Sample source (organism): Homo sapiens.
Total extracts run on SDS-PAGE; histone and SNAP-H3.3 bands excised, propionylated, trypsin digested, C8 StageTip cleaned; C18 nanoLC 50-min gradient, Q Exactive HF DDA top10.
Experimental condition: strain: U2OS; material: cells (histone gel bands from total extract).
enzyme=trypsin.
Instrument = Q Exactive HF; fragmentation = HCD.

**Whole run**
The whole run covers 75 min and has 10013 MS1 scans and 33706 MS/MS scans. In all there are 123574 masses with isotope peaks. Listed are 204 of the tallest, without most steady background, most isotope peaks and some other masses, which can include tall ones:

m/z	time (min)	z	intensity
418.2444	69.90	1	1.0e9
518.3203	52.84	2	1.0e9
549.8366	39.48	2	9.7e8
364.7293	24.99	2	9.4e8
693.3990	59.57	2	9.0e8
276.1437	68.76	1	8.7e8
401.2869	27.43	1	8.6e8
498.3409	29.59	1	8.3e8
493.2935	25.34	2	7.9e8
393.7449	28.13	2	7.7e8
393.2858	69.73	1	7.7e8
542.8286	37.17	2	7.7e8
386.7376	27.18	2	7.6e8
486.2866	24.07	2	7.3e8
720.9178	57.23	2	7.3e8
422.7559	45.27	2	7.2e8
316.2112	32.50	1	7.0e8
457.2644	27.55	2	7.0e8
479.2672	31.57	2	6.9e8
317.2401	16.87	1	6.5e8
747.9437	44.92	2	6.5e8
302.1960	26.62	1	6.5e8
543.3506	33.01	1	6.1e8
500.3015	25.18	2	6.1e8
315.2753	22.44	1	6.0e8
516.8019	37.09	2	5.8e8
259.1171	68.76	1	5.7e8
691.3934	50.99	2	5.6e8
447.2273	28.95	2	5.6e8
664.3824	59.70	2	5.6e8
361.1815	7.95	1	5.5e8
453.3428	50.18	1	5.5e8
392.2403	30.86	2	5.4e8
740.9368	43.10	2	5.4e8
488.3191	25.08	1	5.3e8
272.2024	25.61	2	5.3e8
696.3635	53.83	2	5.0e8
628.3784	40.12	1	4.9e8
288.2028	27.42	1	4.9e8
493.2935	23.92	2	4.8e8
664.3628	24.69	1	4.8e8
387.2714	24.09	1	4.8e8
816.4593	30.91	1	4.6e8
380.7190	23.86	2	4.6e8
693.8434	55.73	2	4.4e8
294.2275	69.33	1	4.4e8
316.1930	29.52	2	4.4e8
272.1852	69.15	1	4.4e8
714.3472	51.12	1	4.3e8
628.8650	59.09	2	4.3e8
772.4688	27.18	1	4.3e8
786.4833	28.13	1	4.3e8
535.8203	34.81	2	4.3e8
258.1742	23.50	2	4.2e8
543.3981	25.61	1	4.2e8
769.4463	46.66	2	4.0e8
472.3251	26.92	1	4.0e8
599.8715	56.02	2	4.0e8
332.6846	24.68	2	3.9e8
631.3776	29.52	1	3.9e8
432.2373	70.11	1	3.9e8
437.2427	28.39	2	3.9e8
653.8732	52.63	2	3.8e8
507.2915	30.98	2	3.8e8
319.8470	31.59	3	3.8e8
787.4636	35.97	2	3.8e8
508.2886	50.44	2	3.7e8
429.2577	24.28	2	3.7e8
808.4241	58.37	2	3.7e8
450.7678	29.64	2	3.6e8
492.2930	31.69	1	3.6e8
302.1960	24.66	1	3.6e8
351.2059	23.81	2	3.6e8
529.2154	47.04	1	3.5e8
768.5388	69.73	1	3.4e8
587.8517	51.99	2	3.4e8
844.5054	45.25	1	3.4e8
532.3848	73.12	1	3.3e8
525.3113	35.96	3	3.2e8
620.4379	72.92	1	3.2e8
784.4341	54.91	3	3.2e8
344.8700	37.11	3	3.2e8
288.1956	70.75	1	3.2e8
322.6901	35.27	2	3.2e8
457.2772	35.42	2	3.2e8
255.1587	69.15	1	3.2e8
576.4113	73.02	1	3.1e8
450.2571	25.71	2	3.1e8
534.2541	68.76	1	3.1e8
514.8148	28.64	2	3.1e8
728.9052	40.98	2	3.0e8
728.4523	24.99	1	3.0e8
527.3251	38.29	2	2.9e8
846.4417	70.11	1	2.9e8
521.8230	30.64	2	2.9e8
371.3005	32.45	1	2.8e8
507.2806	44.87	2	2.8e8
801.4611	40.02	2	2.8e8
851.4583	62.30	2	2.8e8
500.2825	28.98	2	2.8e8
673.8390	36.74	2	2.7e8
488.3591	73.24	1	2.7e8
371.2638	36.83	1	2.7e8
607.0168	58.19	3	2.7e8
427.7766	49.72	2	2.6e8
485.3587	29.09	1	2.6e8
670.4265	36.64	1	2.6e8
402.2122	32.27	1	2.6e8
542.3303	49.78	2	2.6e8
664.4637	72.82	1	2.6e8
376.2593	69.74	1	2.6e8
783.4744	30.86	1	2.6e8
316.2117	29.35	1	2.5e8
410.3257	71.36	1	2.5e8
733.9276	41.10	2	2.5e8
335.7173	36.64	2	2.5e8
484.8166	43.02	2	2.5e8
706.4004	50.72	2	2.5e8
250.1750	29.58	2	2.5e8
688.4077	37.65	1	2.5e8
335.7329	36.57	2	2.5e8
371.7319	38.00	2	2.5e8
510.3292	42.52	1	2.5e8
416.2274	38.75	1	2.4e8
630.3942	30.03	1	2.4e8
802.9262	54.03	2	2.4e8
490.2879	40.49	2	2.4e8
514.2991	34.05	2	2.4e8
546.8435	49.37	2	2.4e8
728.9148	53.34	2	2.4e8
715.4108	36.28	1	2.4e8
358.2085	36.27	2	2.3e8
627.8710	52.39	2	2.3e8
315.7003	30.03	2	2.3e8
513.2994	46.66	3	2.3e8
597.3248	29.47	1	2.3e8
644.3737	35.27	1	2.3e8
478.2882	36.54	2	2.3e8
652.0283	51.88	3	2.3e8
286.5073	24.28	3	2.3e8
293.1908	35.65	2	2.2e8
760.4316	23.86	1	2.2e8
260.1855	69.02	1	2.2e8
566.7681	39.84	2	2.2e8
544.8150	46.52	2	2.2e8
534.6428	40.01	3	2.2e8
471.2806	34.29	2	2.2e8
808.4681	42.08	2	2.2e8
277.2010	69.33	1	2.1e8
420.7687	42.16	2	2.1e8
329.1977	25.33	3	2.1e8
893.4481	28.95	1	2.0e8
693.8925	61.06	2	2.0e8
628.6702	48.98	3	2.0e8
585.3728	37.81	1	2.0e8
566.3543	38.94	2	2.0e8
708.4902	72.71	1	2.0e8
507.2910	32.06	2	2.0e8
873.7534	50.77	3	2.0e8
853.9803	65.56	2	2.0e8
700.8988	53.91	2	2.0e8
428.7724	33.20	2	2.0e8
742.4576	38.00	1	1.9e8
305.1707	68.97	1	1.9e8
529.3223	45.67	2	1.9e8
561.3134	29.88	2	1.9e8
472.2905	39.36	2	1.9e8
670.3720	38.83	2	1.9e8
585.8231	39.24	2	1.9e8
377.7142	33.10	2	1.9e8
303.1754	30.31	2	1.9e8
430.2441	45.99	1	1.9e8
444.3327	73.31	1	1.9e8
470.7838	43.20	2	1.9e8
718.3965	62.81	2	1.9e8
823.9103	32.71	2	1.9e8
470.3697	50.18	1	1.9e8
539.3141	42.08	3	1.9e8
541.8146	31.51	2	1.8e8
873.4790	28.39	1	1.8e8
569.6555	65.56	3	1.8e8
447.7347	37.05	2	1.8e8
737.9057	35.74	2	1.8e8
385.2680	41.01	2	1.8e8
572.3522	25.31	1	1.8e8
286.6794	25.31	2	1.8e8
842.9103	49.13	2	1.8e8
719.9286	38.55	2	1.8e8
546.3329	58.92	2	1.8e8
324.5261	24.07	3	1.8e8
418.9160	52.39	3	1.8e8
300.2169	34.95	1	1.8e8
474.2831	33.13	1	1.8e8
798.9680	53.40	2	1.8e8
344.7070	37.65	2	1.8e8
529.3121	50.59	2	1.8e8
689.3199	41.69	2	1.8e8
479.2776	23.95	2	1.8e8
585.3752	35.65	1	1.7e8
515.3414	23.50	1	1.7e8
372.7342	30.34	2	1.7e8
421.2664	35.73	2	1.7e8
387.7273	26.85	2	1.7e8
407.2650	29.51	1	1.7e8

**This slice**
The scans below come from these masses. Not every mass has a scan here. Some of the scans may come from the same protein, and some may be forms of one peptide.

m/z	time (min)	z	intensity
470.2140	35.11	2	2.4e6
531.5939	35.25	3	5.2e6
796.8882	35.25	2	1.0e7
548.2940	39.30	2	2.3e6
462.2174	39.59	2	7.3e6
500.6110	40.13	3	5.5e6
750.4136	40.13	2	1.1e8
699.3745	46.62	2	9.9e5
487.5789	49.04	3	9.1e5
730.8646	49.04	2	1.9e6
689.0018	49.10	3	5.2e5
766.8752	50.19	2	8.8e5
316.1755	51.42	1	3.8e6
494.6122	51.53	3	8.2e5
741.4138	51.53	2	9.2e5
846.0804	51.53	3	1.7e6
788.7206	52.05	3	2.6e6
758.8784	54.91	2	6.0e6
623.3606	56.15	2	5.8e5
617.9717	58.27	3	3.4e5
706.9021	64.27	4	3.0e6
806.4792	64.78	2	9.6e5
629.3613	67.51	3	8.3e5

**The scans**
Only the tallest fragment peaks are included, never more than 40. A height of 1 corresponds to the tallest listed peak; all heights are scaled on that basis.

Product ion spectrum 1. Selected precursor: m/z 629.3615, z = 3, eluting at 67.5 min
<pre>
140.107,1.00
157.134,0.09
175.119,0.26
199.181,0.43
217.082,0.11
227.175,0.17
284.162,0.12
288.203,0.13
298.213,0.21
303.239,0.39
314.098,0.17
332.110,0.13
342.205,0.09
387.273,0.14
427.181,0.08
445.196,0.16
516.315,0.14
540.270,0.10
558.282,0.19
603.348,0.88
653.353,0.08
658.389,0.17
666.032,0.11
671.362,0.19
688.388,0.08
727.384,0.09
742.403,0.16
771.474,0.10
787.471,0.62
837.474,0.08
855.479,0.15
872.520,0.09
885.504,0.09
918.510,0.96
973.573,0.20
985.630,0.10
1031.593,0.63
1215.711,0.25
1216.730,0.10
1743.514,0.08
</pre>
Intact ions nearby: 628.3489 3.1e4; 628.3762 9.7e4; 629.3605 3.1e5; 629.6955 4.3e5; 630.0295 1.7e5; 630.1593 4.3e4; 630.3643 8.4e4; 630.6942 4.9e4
Proposed peptides:
  LLDSEIK(+56.03)IMK(+56.03)SEVLR (90%)
Protein: 26S proteasome regulatory subunit 6A (PSMC3, P17980)
Interpreted peaks: y1 at 175.12; a2 at 199.18; int(SE) at 217.08; b2 at 227.18; y2 at 288.20; int(IK(+56.03)) at 298.21; int(DSE-H2O) at 314.10; int(DSE) at 332.11; b3 at 342.21; y3 at 387.27; int(LDSE) at 445.20; y4 at 516.32; b5-H2O at 540.27; b5 at 558.28; y5 at 603.35; b6-H2O at 653.35; b6 at 671.36; y6 at 787.47; b7-H2O at 837.47; b7 at 855.48; y7 at 918.51; y8 at 1031.59; y9 at 1215.71

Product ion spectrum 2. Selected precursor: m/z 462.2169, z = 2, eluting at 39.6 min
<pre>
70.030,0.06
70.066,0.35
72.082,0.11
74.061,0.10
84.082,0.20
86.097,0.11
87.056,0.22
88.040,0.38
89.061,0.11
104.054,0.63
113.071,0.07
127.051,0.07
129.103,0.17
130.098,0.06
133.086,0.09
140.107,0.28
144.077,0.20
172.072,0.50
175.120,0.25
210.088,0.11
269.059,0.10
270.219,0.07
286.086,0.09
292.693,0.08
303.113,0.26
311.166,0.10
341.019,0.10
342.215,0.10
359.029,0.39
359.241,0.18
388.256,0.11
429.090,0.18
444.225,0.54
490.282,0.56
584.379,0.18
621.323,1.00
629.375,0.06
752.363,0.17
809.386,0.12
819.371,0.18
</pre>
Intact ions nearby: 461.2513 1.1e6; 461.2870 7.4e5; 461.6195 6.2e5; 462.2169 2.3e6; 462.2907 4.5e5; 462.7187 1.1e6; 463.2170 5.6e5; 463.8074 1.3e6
Proposed peptides:
  NGMMMK(+56.03)R (90%)
Protein: Endoplasmic reticulum resident protein 44 (ERP44, Q9BS26)
Interpreted peaks: a1 at 87.06; M immonium at 104.05; a2 at 144.08; b2 at 172.07; y1 at 175.12; b3-NH3 at 286.09; b3 at 303.11; y4++ at 311.17; y2-NH3 at 342.22; y2 at 359.24; y3 at 490.28; y4 at 621.32; y5 at 752.36; y6 at 809.39

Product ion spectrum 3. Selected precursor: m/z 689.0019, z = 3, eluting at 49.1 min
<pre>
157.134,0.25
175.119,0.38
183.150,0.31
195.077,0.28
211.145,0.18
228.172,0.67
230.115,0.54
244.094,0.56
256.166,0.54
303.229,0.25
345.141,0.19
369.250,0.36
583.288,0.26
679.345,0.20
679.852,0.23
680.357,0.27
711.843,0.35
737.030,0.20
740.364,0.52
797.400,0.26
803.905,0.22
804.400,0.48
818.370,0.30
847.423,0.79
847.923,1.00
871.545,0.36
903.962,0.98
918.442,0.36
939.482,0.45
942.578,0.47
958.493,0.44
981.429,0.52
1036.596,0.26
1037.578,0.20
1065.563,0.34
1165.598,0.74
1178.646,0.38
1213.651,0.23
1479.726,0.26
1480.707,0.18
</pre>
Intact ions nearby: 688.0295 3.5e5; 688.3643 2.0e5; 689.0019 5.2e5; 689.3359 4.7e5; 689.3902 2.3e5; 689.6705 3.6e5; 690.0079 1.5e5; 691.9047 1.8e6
Proposed peptides:
  TQDQISNIK(+56.03)YHEEFEK (40%)
Protein: LIM and SH3 domain protein 1 (LASP1, Q14847), if the peptide is right
Interpreted peaks: b2 at 230.12; b3 at 345.14; y8++ at 583.29; y11++ at 740.36; y6 at 818.37; y14++ at 918.44; y7 at 981.43; y11 at 1479.73

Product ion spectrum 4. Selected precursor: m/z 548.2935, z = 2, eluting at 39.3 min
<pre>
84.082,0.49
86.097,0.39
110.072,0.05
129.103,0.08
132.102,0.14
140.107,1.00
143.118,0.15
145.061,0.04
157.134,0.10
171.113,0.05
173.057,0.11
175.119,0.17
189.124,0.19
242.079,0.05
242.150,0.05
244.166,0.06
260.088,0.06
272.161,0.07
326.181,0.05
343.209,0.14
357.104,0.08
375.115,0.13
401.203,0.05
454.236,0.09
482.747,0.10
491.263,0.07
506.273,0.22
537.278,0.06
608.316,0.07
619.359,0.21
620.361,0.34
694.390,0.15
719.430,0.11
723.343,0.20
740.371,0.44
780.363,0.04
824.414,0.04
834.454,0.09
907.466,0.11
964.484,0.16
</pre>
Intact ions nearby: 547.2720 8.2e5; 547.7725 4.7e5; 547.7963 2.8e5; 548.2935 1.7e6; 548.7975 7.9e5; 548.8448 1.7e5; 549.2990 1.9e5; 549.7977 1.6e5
Proposed peptides:
  K(+56.03)SQHADK(+56.03)GL (80%)
Protein: Thioredoxin-related transmembrane protein 4 (TMX4, Q9H1E5), if the peptide is right
Interpreted peaks: L/I immonium at 86.10; H immonium at 110.07; y1 at 132.10; a1 at 157.13; y2-H2O at 171.11; y2 at 189.12; a2 at 244.17; b2 at 272.16; b7++ at 454.24; b8++ at 482.75; b4 at 537.28; b5 at 608.32; b6 at 723.34; b7 at 907.47; b8 at 964.48

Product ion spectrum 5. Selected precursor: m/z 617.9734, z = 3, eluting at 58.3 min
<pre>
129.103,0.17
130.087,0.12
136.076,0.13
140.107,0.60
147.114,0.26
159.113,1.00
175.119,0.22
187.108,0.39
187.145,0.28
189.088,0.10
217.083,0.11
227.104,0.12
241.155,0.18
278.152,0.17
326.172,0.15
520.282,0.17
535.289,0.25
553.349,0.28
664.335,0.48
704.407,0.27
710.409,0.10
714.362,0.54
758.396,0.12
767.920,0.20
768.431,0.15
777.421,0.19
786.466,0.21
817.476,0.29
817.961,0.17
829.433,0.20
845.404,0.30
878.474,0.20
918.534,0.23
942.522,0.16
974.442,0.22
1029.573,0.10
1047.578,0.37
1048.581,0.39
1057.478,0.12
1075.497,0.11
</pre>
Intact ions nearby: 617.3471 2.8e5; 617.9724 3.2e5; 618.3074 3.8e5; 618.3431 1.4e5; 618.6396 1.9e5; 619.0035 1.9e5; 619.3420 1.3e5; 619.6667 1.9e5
Proposed peptides:
  TIRPMDMETIEASVMK (99%)
Protein: Pyruvate dehydrogenase E1 component subunit beta, mitochondrial (PDHB, P11177)
Interpreted peaks: y1-H2O at 129.10; y1-NH3 at 130.09; y1 at 147.11; a2 at 187.15; y2 at 278.15; y5 at 535.29; y6 at 664.34; b6 at 714.36; y7 at 777.42; b7 at 845.40; y8 at 878.47; b8 at 974.44; b9-H2O at 1057.48; b9 at 1075.50

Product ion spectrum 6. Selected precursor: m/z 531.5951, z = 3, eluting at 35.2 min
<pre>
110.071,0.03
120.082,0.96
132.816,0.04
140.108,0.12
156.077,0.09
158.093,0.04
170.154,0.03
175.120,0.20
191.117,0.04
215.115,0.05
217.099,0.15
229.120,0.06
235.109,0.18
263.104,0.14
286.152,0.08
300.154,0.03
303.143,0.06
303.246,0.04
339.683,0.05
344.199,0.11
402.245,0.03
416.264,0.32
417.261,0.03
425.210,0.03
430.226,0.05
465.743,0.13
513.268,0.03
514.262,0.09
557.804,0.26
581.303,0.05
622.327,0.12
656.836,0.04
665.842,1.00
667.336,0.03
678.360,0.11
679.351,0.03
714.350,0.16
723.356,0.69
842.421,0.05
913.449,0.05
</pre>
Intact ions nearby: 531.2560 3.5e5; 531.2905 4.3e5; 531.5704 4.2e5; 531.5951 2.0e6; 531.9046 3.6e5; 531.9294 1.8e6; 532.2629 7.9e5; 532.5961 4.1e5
Proposed peptides:
  FDSEK(+56.03)AGDREVQR (90%)
Protein: 26S proteasome regulatory subunit 6A (PSMC3, P17980)
Interpreted peaks: F immonium at 120.08; y1-NH3 at 158.09; y1 at 175.12; int(EV) at 229.12; a2 at 235.11; b2 at 263.10; y2-NH3 at 286.15; y5++ at 344.20; y3 at 402.25; y7++ at 430.23; y8++ at 465.74; y4-NH3 at 514.26; y9++ at 557.80; y10++ at 622.33; y11-H2O++ at 656.84; y11++ at 665.84; y12-H2O++ at 714.35; y12++ at 723.36; y7-NH3 at 842.42; y8-NH3 at 913.45

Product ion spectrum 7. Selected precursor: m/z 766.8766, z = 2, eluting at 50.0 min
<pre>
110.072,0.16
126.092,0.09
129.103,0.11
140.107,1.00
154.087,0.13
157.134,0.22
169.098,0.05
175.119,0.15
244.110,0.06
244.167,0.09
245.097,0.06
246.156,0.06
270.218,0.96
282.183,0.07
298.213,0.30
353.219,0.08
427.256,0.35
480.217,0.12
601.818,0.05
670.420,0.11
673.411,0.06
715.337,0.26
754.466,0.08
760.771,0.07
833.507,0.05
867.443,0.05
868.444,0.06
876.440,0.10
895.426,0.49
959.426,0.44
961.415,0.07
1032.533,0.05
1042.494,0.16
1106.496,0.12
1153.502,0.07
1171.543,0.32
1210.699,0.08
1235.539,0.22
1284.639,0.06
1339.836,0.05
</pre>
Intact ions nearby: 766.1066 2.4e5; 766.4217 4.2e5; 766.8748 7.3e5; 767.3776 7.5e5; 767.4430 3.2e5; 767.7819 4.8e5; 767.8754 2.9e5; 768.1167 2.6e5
Proposed peptides:
  K(+56.03)IEFPM(+15.99)PNEEAR (85%)
Protein: 26S proteasome regulatory subunit 6A (PSMC3, P17980)
Interpreted peaks: a1 at 157.13; y1 at 175.12; int(PM(+15.99)) at 245.10; y2 at 246.16; a2 at 270.22; b2 at 298.21; b3 at 427.26; y8++ at 480.22; y6 at 715.34; y8-CH4SO at 895.43; y8 at 959.43; y9-CH4SO at 1042.49; y9 at 1106.50; y10-CH4SO at 1171.54; y10 at 1235.54

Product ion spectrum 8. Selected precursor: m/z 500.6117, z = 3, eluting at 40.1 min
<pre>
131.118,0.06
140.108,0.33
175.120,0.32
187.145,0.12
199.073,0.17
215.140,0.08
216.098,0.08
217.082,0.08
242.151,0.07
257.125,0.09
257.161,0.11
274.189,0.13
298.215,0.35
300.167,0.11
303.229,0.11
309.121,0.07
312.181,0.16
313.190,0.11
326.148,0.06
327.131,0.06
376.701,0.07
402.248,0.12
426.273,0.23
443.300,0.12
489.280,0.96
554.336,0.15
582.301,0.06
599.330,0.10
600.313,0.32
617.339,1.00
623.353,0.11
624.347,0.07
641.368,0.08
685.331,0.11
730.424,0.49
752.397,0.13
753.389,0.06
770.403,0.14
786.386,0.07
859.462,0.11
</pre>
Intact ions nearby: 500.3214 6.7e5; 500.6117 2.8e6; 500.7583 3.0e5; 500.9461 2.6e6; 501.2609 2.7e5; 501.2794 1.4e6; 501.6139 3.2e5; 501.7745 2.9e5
Proposed peptides:
  LK(+56.03)QQSELQSQVR (85%)
Protein: LIM and SH3 domain protein 1 (LASP1, Q14847)
Interpreted peaks: y1 at 175.12; int(SE-H2O) at 199.07; int(QS) at 216.10; int(SE) at 217.08; int(LQ) at 242.15; int(QQ) at 257.13; y2-NH3 at 257.16; y2 at 274.19; b2 at 298.22; y5-H2O++ at 300.17; b5-H2O++ at 312.18; int(K(+56.03)Q) at 313.19; b6-H2O++ at 376.70; y3 at 402.25; b3 at 426.27; y4 at 489.28; b4 at 554.34; y5-H2O at 599.33; y5-NH3 at 600.31; y5 at 617.34; b5-H2O at 623.35; b5 at 641.37; y6 at 730.42; b6-H2O at 752.40; b6 at 770.40; y7 at 859.46

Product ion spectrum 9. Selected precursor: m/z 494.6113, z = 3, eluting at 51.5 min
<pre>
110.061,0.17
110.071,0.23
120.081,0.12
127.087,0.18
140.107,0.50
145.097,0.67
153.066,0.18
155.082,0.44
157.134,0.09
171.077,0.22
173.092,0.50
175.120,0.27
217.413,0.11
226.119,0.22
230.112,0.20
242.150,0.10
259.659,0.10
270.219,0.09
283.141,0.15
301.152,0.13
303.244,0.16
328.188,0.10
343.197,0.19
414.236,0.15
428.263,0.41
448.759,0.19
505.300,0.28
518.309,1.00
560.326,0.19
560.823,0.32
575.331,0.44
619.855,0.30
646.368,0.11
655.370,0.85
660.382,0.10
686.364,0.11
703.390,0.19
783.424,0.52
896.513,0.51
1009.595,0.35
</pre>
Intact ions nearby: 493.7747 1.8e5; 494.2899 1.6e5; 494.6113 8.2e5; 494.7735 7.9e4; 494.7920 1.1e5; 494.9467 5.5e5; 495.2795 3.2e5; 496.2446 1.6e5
Proposed peptides:
  ATATQLLQHPFVR (99%)
Protein: Serine/threonine-protein kinase 4 (STK4, Q13043)
Interpreted peaks: H immonium at 110.07; F immonium at 120.08; a2 at 145.10; b2-H2O at 155.08; b2 at 173.09; y1 at 175.12; b3-H2O at 226.12; int(TQ) at 230.11; int(QL) at 242.15; y4++ at 259.66; int(ATQ-H2O) at 283.14; int(ATQ) at 301.15; y5++ at 328.19; int(TQL) at 343.20; int(ATQL) at 414.24; y7++ at 448.76; y8++ at 505.30; y4 at 518.31; y9-NH3++ at 560.82; y10++ at 619.86; y11-H2O++ at 646.37; y5 at 655.37; y6 at 783.42; y7 at 896.51; y8 at 1009.60

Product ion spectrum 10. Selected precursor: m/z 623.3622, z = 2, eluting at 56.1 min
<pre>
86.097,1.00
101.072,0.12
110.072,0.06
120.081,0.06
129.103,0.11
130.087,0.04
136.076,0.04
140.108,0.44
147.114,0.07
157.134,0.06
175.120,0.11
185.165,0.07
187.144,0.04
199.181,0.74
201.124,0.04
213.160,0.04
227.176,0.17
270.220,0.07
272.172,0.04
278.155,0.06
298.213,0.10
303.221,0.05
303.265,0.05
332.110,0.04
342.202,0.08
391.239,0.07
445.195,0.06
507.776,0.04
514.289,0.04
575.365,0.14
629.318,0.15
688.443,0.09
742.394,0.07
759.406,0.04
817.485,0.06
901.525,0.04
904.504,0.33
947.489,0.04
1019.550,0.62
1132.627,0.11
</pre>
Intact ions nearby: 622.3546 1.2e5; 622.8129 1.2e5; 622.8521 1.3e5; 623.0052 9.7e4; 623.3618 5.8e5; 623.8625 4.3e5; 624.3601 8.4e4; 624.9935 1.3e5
Relative to scan 1, this peptide measures about 640.35 Da lighter. Shared peaks include that scan's b2 and b3. Moved by the same mass: that scan's y6 to 147.11 (y1 here), y7 to 278.16 (y2 here), y8 to 391.24 (y3 here), y9 to 575.37 (y4 here).
Proposed peptides:
  LLDSEIK(+56.03)IMK (90%)
Protein: 26S proteasome regulatory subunit 6A (PSMC3, P17980)
Interpreted peaks: L/I immonium at 86.10; y1-H2O at 129.10; y1-NH3 at 130.09; y1 at 147.11; a2 at 199.18; b2 at 227.18; int(IK(+56.03)-CO) at 270.22; y2 at 278.16; int(IK(+56.03)) at 298.21; int(DSE) at 332.11; b3 at 342.20; y3 at 391.24; int(LDSE) at 445.20; int(SEIK(+56.03)) at 514.29; y4 at 575.37; y5 at 688.44; y6 at 817.49; y7 at 904.50; y8 at 1019.55; y9 at 1132.63

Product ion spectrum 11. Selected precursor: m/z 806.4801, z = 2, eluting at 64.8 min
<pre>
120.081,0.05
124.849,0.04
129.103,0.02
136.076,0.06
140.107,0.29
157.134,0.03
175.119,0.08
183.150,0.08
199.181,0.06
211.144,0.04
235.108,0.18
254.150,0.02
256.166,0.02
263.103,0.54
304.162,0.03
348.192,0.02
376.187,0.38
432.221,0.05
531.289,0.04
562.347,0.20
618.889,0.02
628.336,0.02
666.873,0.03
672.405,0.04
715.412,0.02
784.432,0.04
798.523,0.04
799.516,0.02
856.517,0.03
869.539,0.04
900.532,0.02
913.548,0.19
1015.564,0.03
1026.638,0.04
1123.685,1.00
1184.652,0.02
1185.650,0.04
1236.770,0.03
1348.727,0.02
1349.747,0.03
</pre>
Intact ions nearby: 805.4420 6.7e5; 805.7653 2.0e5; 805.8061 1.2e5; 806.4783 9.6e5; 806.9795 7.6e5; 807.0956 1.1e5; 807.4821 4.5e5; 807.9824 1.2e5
Proposed peptides:
  DFLIPIGK(+56.03)AK(+56.03)IER (90%)
Protein: Pyruvate dehydrogenase E1 component subunit beta, mitochondrial (PDHB, P11177)
Interpreted peaks: F immonium at 120.08; y1 at 175.12; int(IP-CO) at 183.15; int(IP) at 211.14; a2 at 235.11; int(K(+56.03)A) at 256.17; b2 at 263.10; y2 at 304.16; a3 at 348.19; b3 at 376.19; y9++ at 562.35; y10++ at 618.89; y5 at 672.41; y7 at 913.55; y8 at 1026.64; y9 at 1123.69; y10 at 1236.77

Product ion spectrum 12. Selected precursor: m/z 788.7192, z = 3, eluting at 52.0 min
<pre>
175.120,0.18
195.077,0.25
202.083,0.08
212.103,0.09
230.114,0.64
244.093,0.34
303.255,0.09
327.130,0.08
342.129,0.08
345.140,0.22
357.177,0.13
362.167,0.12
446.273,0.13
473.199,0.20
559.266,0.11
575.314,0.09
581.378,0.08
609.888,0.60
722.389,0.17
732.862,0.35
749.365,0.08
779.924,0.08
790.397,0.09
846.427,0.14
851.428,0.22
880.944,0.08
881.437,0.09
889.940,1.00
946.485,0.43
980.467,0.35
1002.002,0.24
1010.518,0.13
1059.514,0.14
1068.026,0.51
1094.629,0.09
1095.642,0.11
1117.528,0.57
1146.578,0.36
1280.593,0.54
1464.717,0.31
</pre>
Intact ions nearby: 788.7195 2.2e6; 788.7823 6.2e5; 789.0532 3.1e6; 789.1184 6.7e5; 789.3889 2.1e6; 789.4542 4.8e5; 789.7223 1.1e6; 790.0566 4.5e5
Proposed peptides:
  TQDQISNIK(+56.03)YHEEFEK(+56.03)SR (90%)
Protein: LIM and SH3 domain protein 1 (LASP1, Q14847)
Interpreted peaks: y1 at 175.12; int(SN) at 202.08; b2-H2O at 212.10; b2 at 230.11; int(QD) at 244.09; b3-H2O at 327.13; b3 at 345.14; int(DQI) at 357.18; y3 at 446.27; b4 at 473.20; y8++ at 559.27; y4 at 575.31; y5 at 722.39; y10++ at 732.86; y12++ at 846.43; y6 at 851.43; y13-H2O++ at 880.94; y13-NH3++ at 881.44; y13++ at 889.94; y14++ at 946.49; y7 at 980.47; y15-NH3++ at 1002.00; y15++ at 1010.52; y16-NH3++ at 1059.51; y16++ at 1068.03; y8 at 1117.53; y9 at 1280.59; y10 at 1464.72

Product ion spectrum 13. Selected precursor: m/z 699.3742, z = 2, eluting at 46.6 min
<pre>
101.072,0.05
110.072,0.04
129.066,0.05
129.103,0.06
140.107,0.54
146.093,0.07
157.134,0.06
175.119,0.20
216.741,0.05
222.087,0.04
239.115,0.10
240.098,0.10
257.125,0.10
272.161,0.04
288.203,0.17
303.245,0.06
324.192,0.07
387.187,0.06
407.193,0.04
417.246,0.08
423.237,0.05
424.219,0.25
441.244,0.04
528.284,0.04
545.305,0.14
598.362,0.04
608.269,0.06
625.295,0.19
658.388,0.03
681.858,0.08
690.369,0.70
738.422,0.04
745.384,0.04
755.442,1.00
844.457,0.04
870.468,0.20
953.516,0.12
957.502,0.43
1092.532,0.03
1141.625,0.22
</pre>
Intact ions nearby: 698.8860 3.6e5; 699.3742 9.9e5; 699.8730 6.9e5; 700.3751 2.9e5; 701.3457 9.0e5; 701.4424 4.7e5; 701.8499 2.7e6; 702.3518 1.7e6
Proposed peptides:
  QQK(+56.03)SDPIQEIR (90%)
Protein: Endoplasmic reticulum resident protein 44 (ERP44, Q9BS26)
Interpreted peaks: a1 at 101.07; y1 at 175.12; b2-H2O at 239.12; b2-NH3 at 240.10; b2 at 257.13; int(K(+56.03)S) at 272.16; y2 at 288.20; int(K(+56.03)SD) at 387.19; y3 at 417.25; b3-H2O at 423.24; b3-NH3 at 424.22; b3 at 441.24; y4 at 545.31; b5-H2O at 625.30; y5 at 658.39; precursor-H2O++ at 690.37; y6-NH3 at 738.42; y6 at 755.44; y7 at 870.47; y8 at 957.50; b9-H2O at 1092.53; y9 at 1141.63

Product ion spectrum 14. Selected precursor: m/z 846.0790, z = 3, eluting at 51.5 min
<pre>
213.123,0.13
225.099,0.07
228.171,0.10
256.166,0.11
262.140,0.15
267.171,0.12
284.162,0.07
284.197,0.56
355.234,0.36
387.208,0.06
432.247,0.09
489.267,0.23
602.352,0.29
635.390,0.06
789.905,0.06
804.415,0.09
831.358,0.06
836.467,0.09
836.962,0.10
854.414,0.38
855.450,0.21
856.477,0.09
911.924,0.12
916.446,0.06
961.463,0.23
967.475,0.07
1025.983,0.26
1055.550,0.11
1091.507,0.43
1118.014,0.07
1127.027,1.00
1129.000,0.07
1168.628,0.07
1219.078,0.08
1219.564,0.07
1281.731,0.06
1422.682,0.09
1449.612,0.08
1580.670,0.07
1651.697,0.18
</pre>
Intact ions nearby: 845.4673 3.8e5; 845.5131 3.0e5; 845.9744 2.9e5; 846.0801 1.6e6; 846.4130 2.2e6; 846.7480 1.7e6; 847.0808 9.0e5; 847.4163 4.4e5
Proposed peptides:
  VK(+56.03)AMEVDERPTEQYSDIGGLDK (90%)
Protein: 26S proteasome regulatory subunit 6A (PSMC3, P17980)
Interpreted peaks: int(K(+56.03)A-CO) at 228.17; int(K(+56.03)A) at 256.17; y2 at 262.14; b2-NH3 at 267.17; b2 at 284.20; b3 at 355.23; int(K(+56.03)AM) at 387.21; y4 at 432.25; y5 at 489.27; y6 at 602.35; y14++ at 789.91; y8 at 804.42; y15++ at 854.41; y16++ at 911.92; y17++ at 961.46; y9 at 967.48; y18++ at 1025.98; y19++ at 1091.51; y20-H2O++ at 1118.01; y20++ at 1127.03; y21++ at 1219.08; y13 at 1422.68

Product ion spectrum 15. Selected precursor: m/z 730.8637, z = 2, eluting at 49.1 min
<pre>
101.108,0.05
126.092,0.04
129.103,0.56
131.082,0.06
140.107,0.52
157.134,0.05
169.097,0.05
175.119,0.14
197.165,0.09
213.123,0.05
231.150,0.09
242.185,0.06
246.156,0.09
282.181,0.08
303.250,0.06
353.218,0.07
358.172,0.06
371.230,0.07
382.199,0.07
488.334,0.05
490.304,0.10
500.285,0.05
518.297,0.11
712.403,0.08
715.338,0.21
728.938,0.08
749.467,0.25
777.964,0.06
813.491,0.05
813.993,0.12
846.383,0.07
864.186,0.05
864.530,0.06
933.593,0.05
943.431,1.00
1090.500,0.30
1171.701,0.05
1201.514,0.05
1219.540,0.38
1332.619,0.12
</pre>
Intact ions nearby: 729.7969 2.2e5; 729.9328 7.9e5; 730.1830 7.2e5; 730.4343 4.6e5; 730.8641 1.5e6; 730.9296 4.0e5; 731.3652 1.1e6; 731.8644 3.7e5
Against scan 7, this peptide measures about 72.03 Da lighter. Shared peaks include scan 7's y1, y2 and y6.
Proposed peptides:
  KIEFPMPNEEAR (99%)
Protein: 26S proteasome regulatory subunit 6A (PSMC3, P17980)
Interpreted peaks: a1 at 101.11; y1 at 175.12; b2 at 242.19; y2 at 246.16; b3-H2O at 353.22; y6++ at 358.17; b3 at 371.23; a4 at 490.30; b4-H2O at 500.29; b4 at 518.30; y6 at 715.34; y7 at 846.38; y8 at 943.43; y9 at 1090.50; y10 at 1219.54; y11 at 1332.62

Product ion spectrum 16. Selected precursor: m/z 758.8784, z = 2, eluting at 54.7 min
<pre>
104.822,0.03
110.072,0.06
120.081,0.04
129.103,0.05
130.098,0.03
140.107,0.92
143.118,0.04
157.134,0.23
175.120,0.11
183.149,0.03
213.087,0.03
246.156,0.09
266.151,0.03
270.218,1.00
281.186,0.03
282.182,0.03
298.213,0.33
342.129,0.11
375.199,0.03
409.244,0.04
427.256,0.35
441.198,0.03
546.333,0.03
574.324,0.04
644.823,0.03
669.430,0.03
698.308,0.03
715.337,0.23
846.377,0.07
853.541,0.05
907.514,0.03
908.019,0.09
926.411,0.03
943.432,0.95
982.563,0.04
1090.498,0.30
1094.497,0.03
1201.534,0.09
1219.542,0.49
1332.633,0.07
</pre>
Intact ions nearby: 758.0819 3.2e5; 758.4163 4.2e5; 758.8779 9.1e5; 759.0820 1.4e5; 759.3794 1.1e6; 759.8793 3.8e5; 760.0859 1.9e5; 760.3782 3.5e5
Against scan 7, this peptide measures about 16.00 Da lighter. Recurring here: scan 7's b2, b3, y1, y2 and y6. Moved by the same mass: that scan's y8 to 943.43, y9 to 1090.50, y10 to 1219.54.
Proposed peptides:
  K(+56.03)IEFPMPNEEAR (90%)
Protein: 26S proteasome regulatory subunit 6A (PSMC3, P17980)
Interpreted peaks: F immonium at 120.08; a1 at 157.13; y1 at 175.12; y2 at 246.16; a2 at 270.22; b2-NH3 at 281.19; b2 at 298.21; y3 at 375.20; b3-H2O at 409.24; b3 at 427.26; a4 at 546.33; b4 at 574.32; y6-NH3 at 698.31; y6 at 715.34; y7 at 846.38; y8-NH3 at 926.41; y8 at 943.43; y9 at 1090.50; y10-H2O at 1201.53; y10 at 1219.54; y11 at 1332.63

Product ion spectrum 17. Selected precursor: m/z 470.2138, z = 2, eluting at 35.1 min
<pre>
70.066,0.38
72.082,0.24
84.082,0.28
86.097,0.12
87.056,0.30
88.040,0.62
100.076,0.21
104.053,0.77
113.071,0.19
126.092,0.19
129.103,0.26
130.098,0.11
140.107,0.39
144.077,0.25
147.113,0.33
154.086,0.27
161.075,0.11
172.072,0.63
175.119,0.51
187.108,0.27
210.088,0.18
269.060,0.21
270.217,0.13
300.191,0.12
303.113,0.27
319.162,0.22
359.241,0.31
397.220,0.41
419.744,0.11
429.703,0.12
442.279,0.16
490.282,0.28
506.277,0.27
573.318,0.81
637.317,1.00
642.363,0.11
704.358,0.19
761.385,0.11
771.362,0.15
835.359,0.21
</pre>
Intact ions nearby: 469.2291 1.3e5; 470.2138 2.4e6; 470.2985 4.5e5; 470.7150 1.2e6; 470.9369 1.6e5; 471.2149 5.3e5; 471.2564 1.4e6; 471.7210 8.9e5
Compared with scan 2, the neutral mass is about 15.99 Da heavier. Shared peaks include that scan's b2, b3, y1 and y2. Shifted by that mass, divided by the ion's charge: that scan's y3 to 506.28, y4 to 637.32, y4++ to 319.16.
Proposed peptides:
  NGMMM(+15.99)K(+56.03)R (55%)
  NGMM(+15.99)MK(+56.03)R (35%)
Protein: Endoplasmic reticulum resident protein 44 (ERP44, Q9BS26)
Interpreted peaks under the best match: a1 at 87.06; M immonium at 104.05; a2 at 144.08; b2 at 172.07; y1 at 175.12; b3 at 303.11; y4++ at 319.16; y2 at 359.24; y3-CH4SO at 442.28; y3 at 506.28; y4-CH4SO at 573.32; y4 at 637.32; y5-CH4SO at 704.36; y6-CH4SO at 761.39

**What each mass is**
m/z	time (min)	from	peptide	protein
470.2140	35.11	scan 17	NGMMM(+15.99)K(+56.03)R (site uncertain)	ERP44
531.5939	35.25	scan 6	FDSEK(+56.03)AGDREVQR	PSMC3
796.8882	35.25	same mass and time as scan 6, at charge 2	FDSEK(+56.03)AGDREVQR	PSMC3
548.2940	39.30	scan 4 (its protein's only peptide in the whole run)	K(+56.03)SQHADK(+56.03)GL (uncertain)	TMX4, if the peptide is right (rests on one peptide)
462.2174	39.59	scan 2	NGMMMK(+56.03)R	ERP44
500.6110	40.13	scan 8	LK(+56.03)QQSELQSQVR	LASP1
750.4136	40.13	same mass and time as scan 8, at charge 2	LK(+56.03)QQSELQSQVR	LASP1
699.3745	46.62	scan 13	QQK(+56.03)SDPIQEIR	ERP44
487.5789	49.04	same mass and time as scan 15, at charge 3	KIEFPMPNEEAR	PSMC3
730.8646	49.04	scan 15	KIEFPMPNEEAR	PSMC3
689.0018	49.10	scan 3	TQDQISNIK(+56.03)YHEEFEK (only a guess)	LASP1, if the peptide is right
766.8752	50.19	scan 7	K(+56.03)IEFPM(+15.99)PNEEAR	PSMC3
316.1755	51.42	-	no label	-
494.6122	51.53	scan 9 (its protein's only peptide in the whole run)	ATATQLLQHPFVR	STK4 (rests on one peptide)
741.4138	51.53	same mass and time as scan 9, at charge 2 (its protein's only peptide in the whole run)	ATATQLLQHPFVR	STK4 (rests on one peptide)
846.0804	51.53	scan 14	VK(+56.03)AMEVDERPTEQYSDIGGLDK	PSMC3
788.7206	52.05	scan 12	TQDQISNIK(+56.03)YHEEFEK(+56.03)SR	LASP1
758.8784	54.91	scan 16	K(+56.03)IEFPMPNEEAR	PSMC3
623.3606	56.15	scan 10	LLDSEIK(+56.03)IMK	PSMC3
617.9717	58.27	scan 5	TIRPMDMETIEASVMK	PDHB
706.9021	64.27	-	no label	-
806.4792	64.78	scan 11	DFLIPIGK(+56.03)AK(+56.03)IER	PDHB
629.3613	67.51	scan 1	LLDSEIK(+56.03)IMK(+56.03)SEVLR	PSMC3

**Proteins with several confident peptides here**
- Scans 1, 6, 7, 10, 14, 15 and 16: 5 peptides of 26S proteasome regulatory subunit 6A (PSMC3, P17980). These scans cover residues 47-61, 172-193, 296-308 and 351-362 of its 439 residues.
- Scans 2, 13 and 17: 2 peptides of Endoplasmic reticulum resident protein 44 (ERP44, Q9BS26). These scans cover residues 115-121 and 138-148 of its 406 residues.
- Scans 5 and 11: 2 peptides of Pyruvate dehydrogenase E1 component subunit beta, mitochondrial (PDHB, P11177). These scans cover residues 220-232 and 270-285 of its 359 residues.
- Scans 8 and 12: 2 peptides of LIM and SH3 domain protein 1 (LASP1, Q14847). These scans cover residues 74-85 and 113-130 of its 261 residues. Scan 3 may belong here too.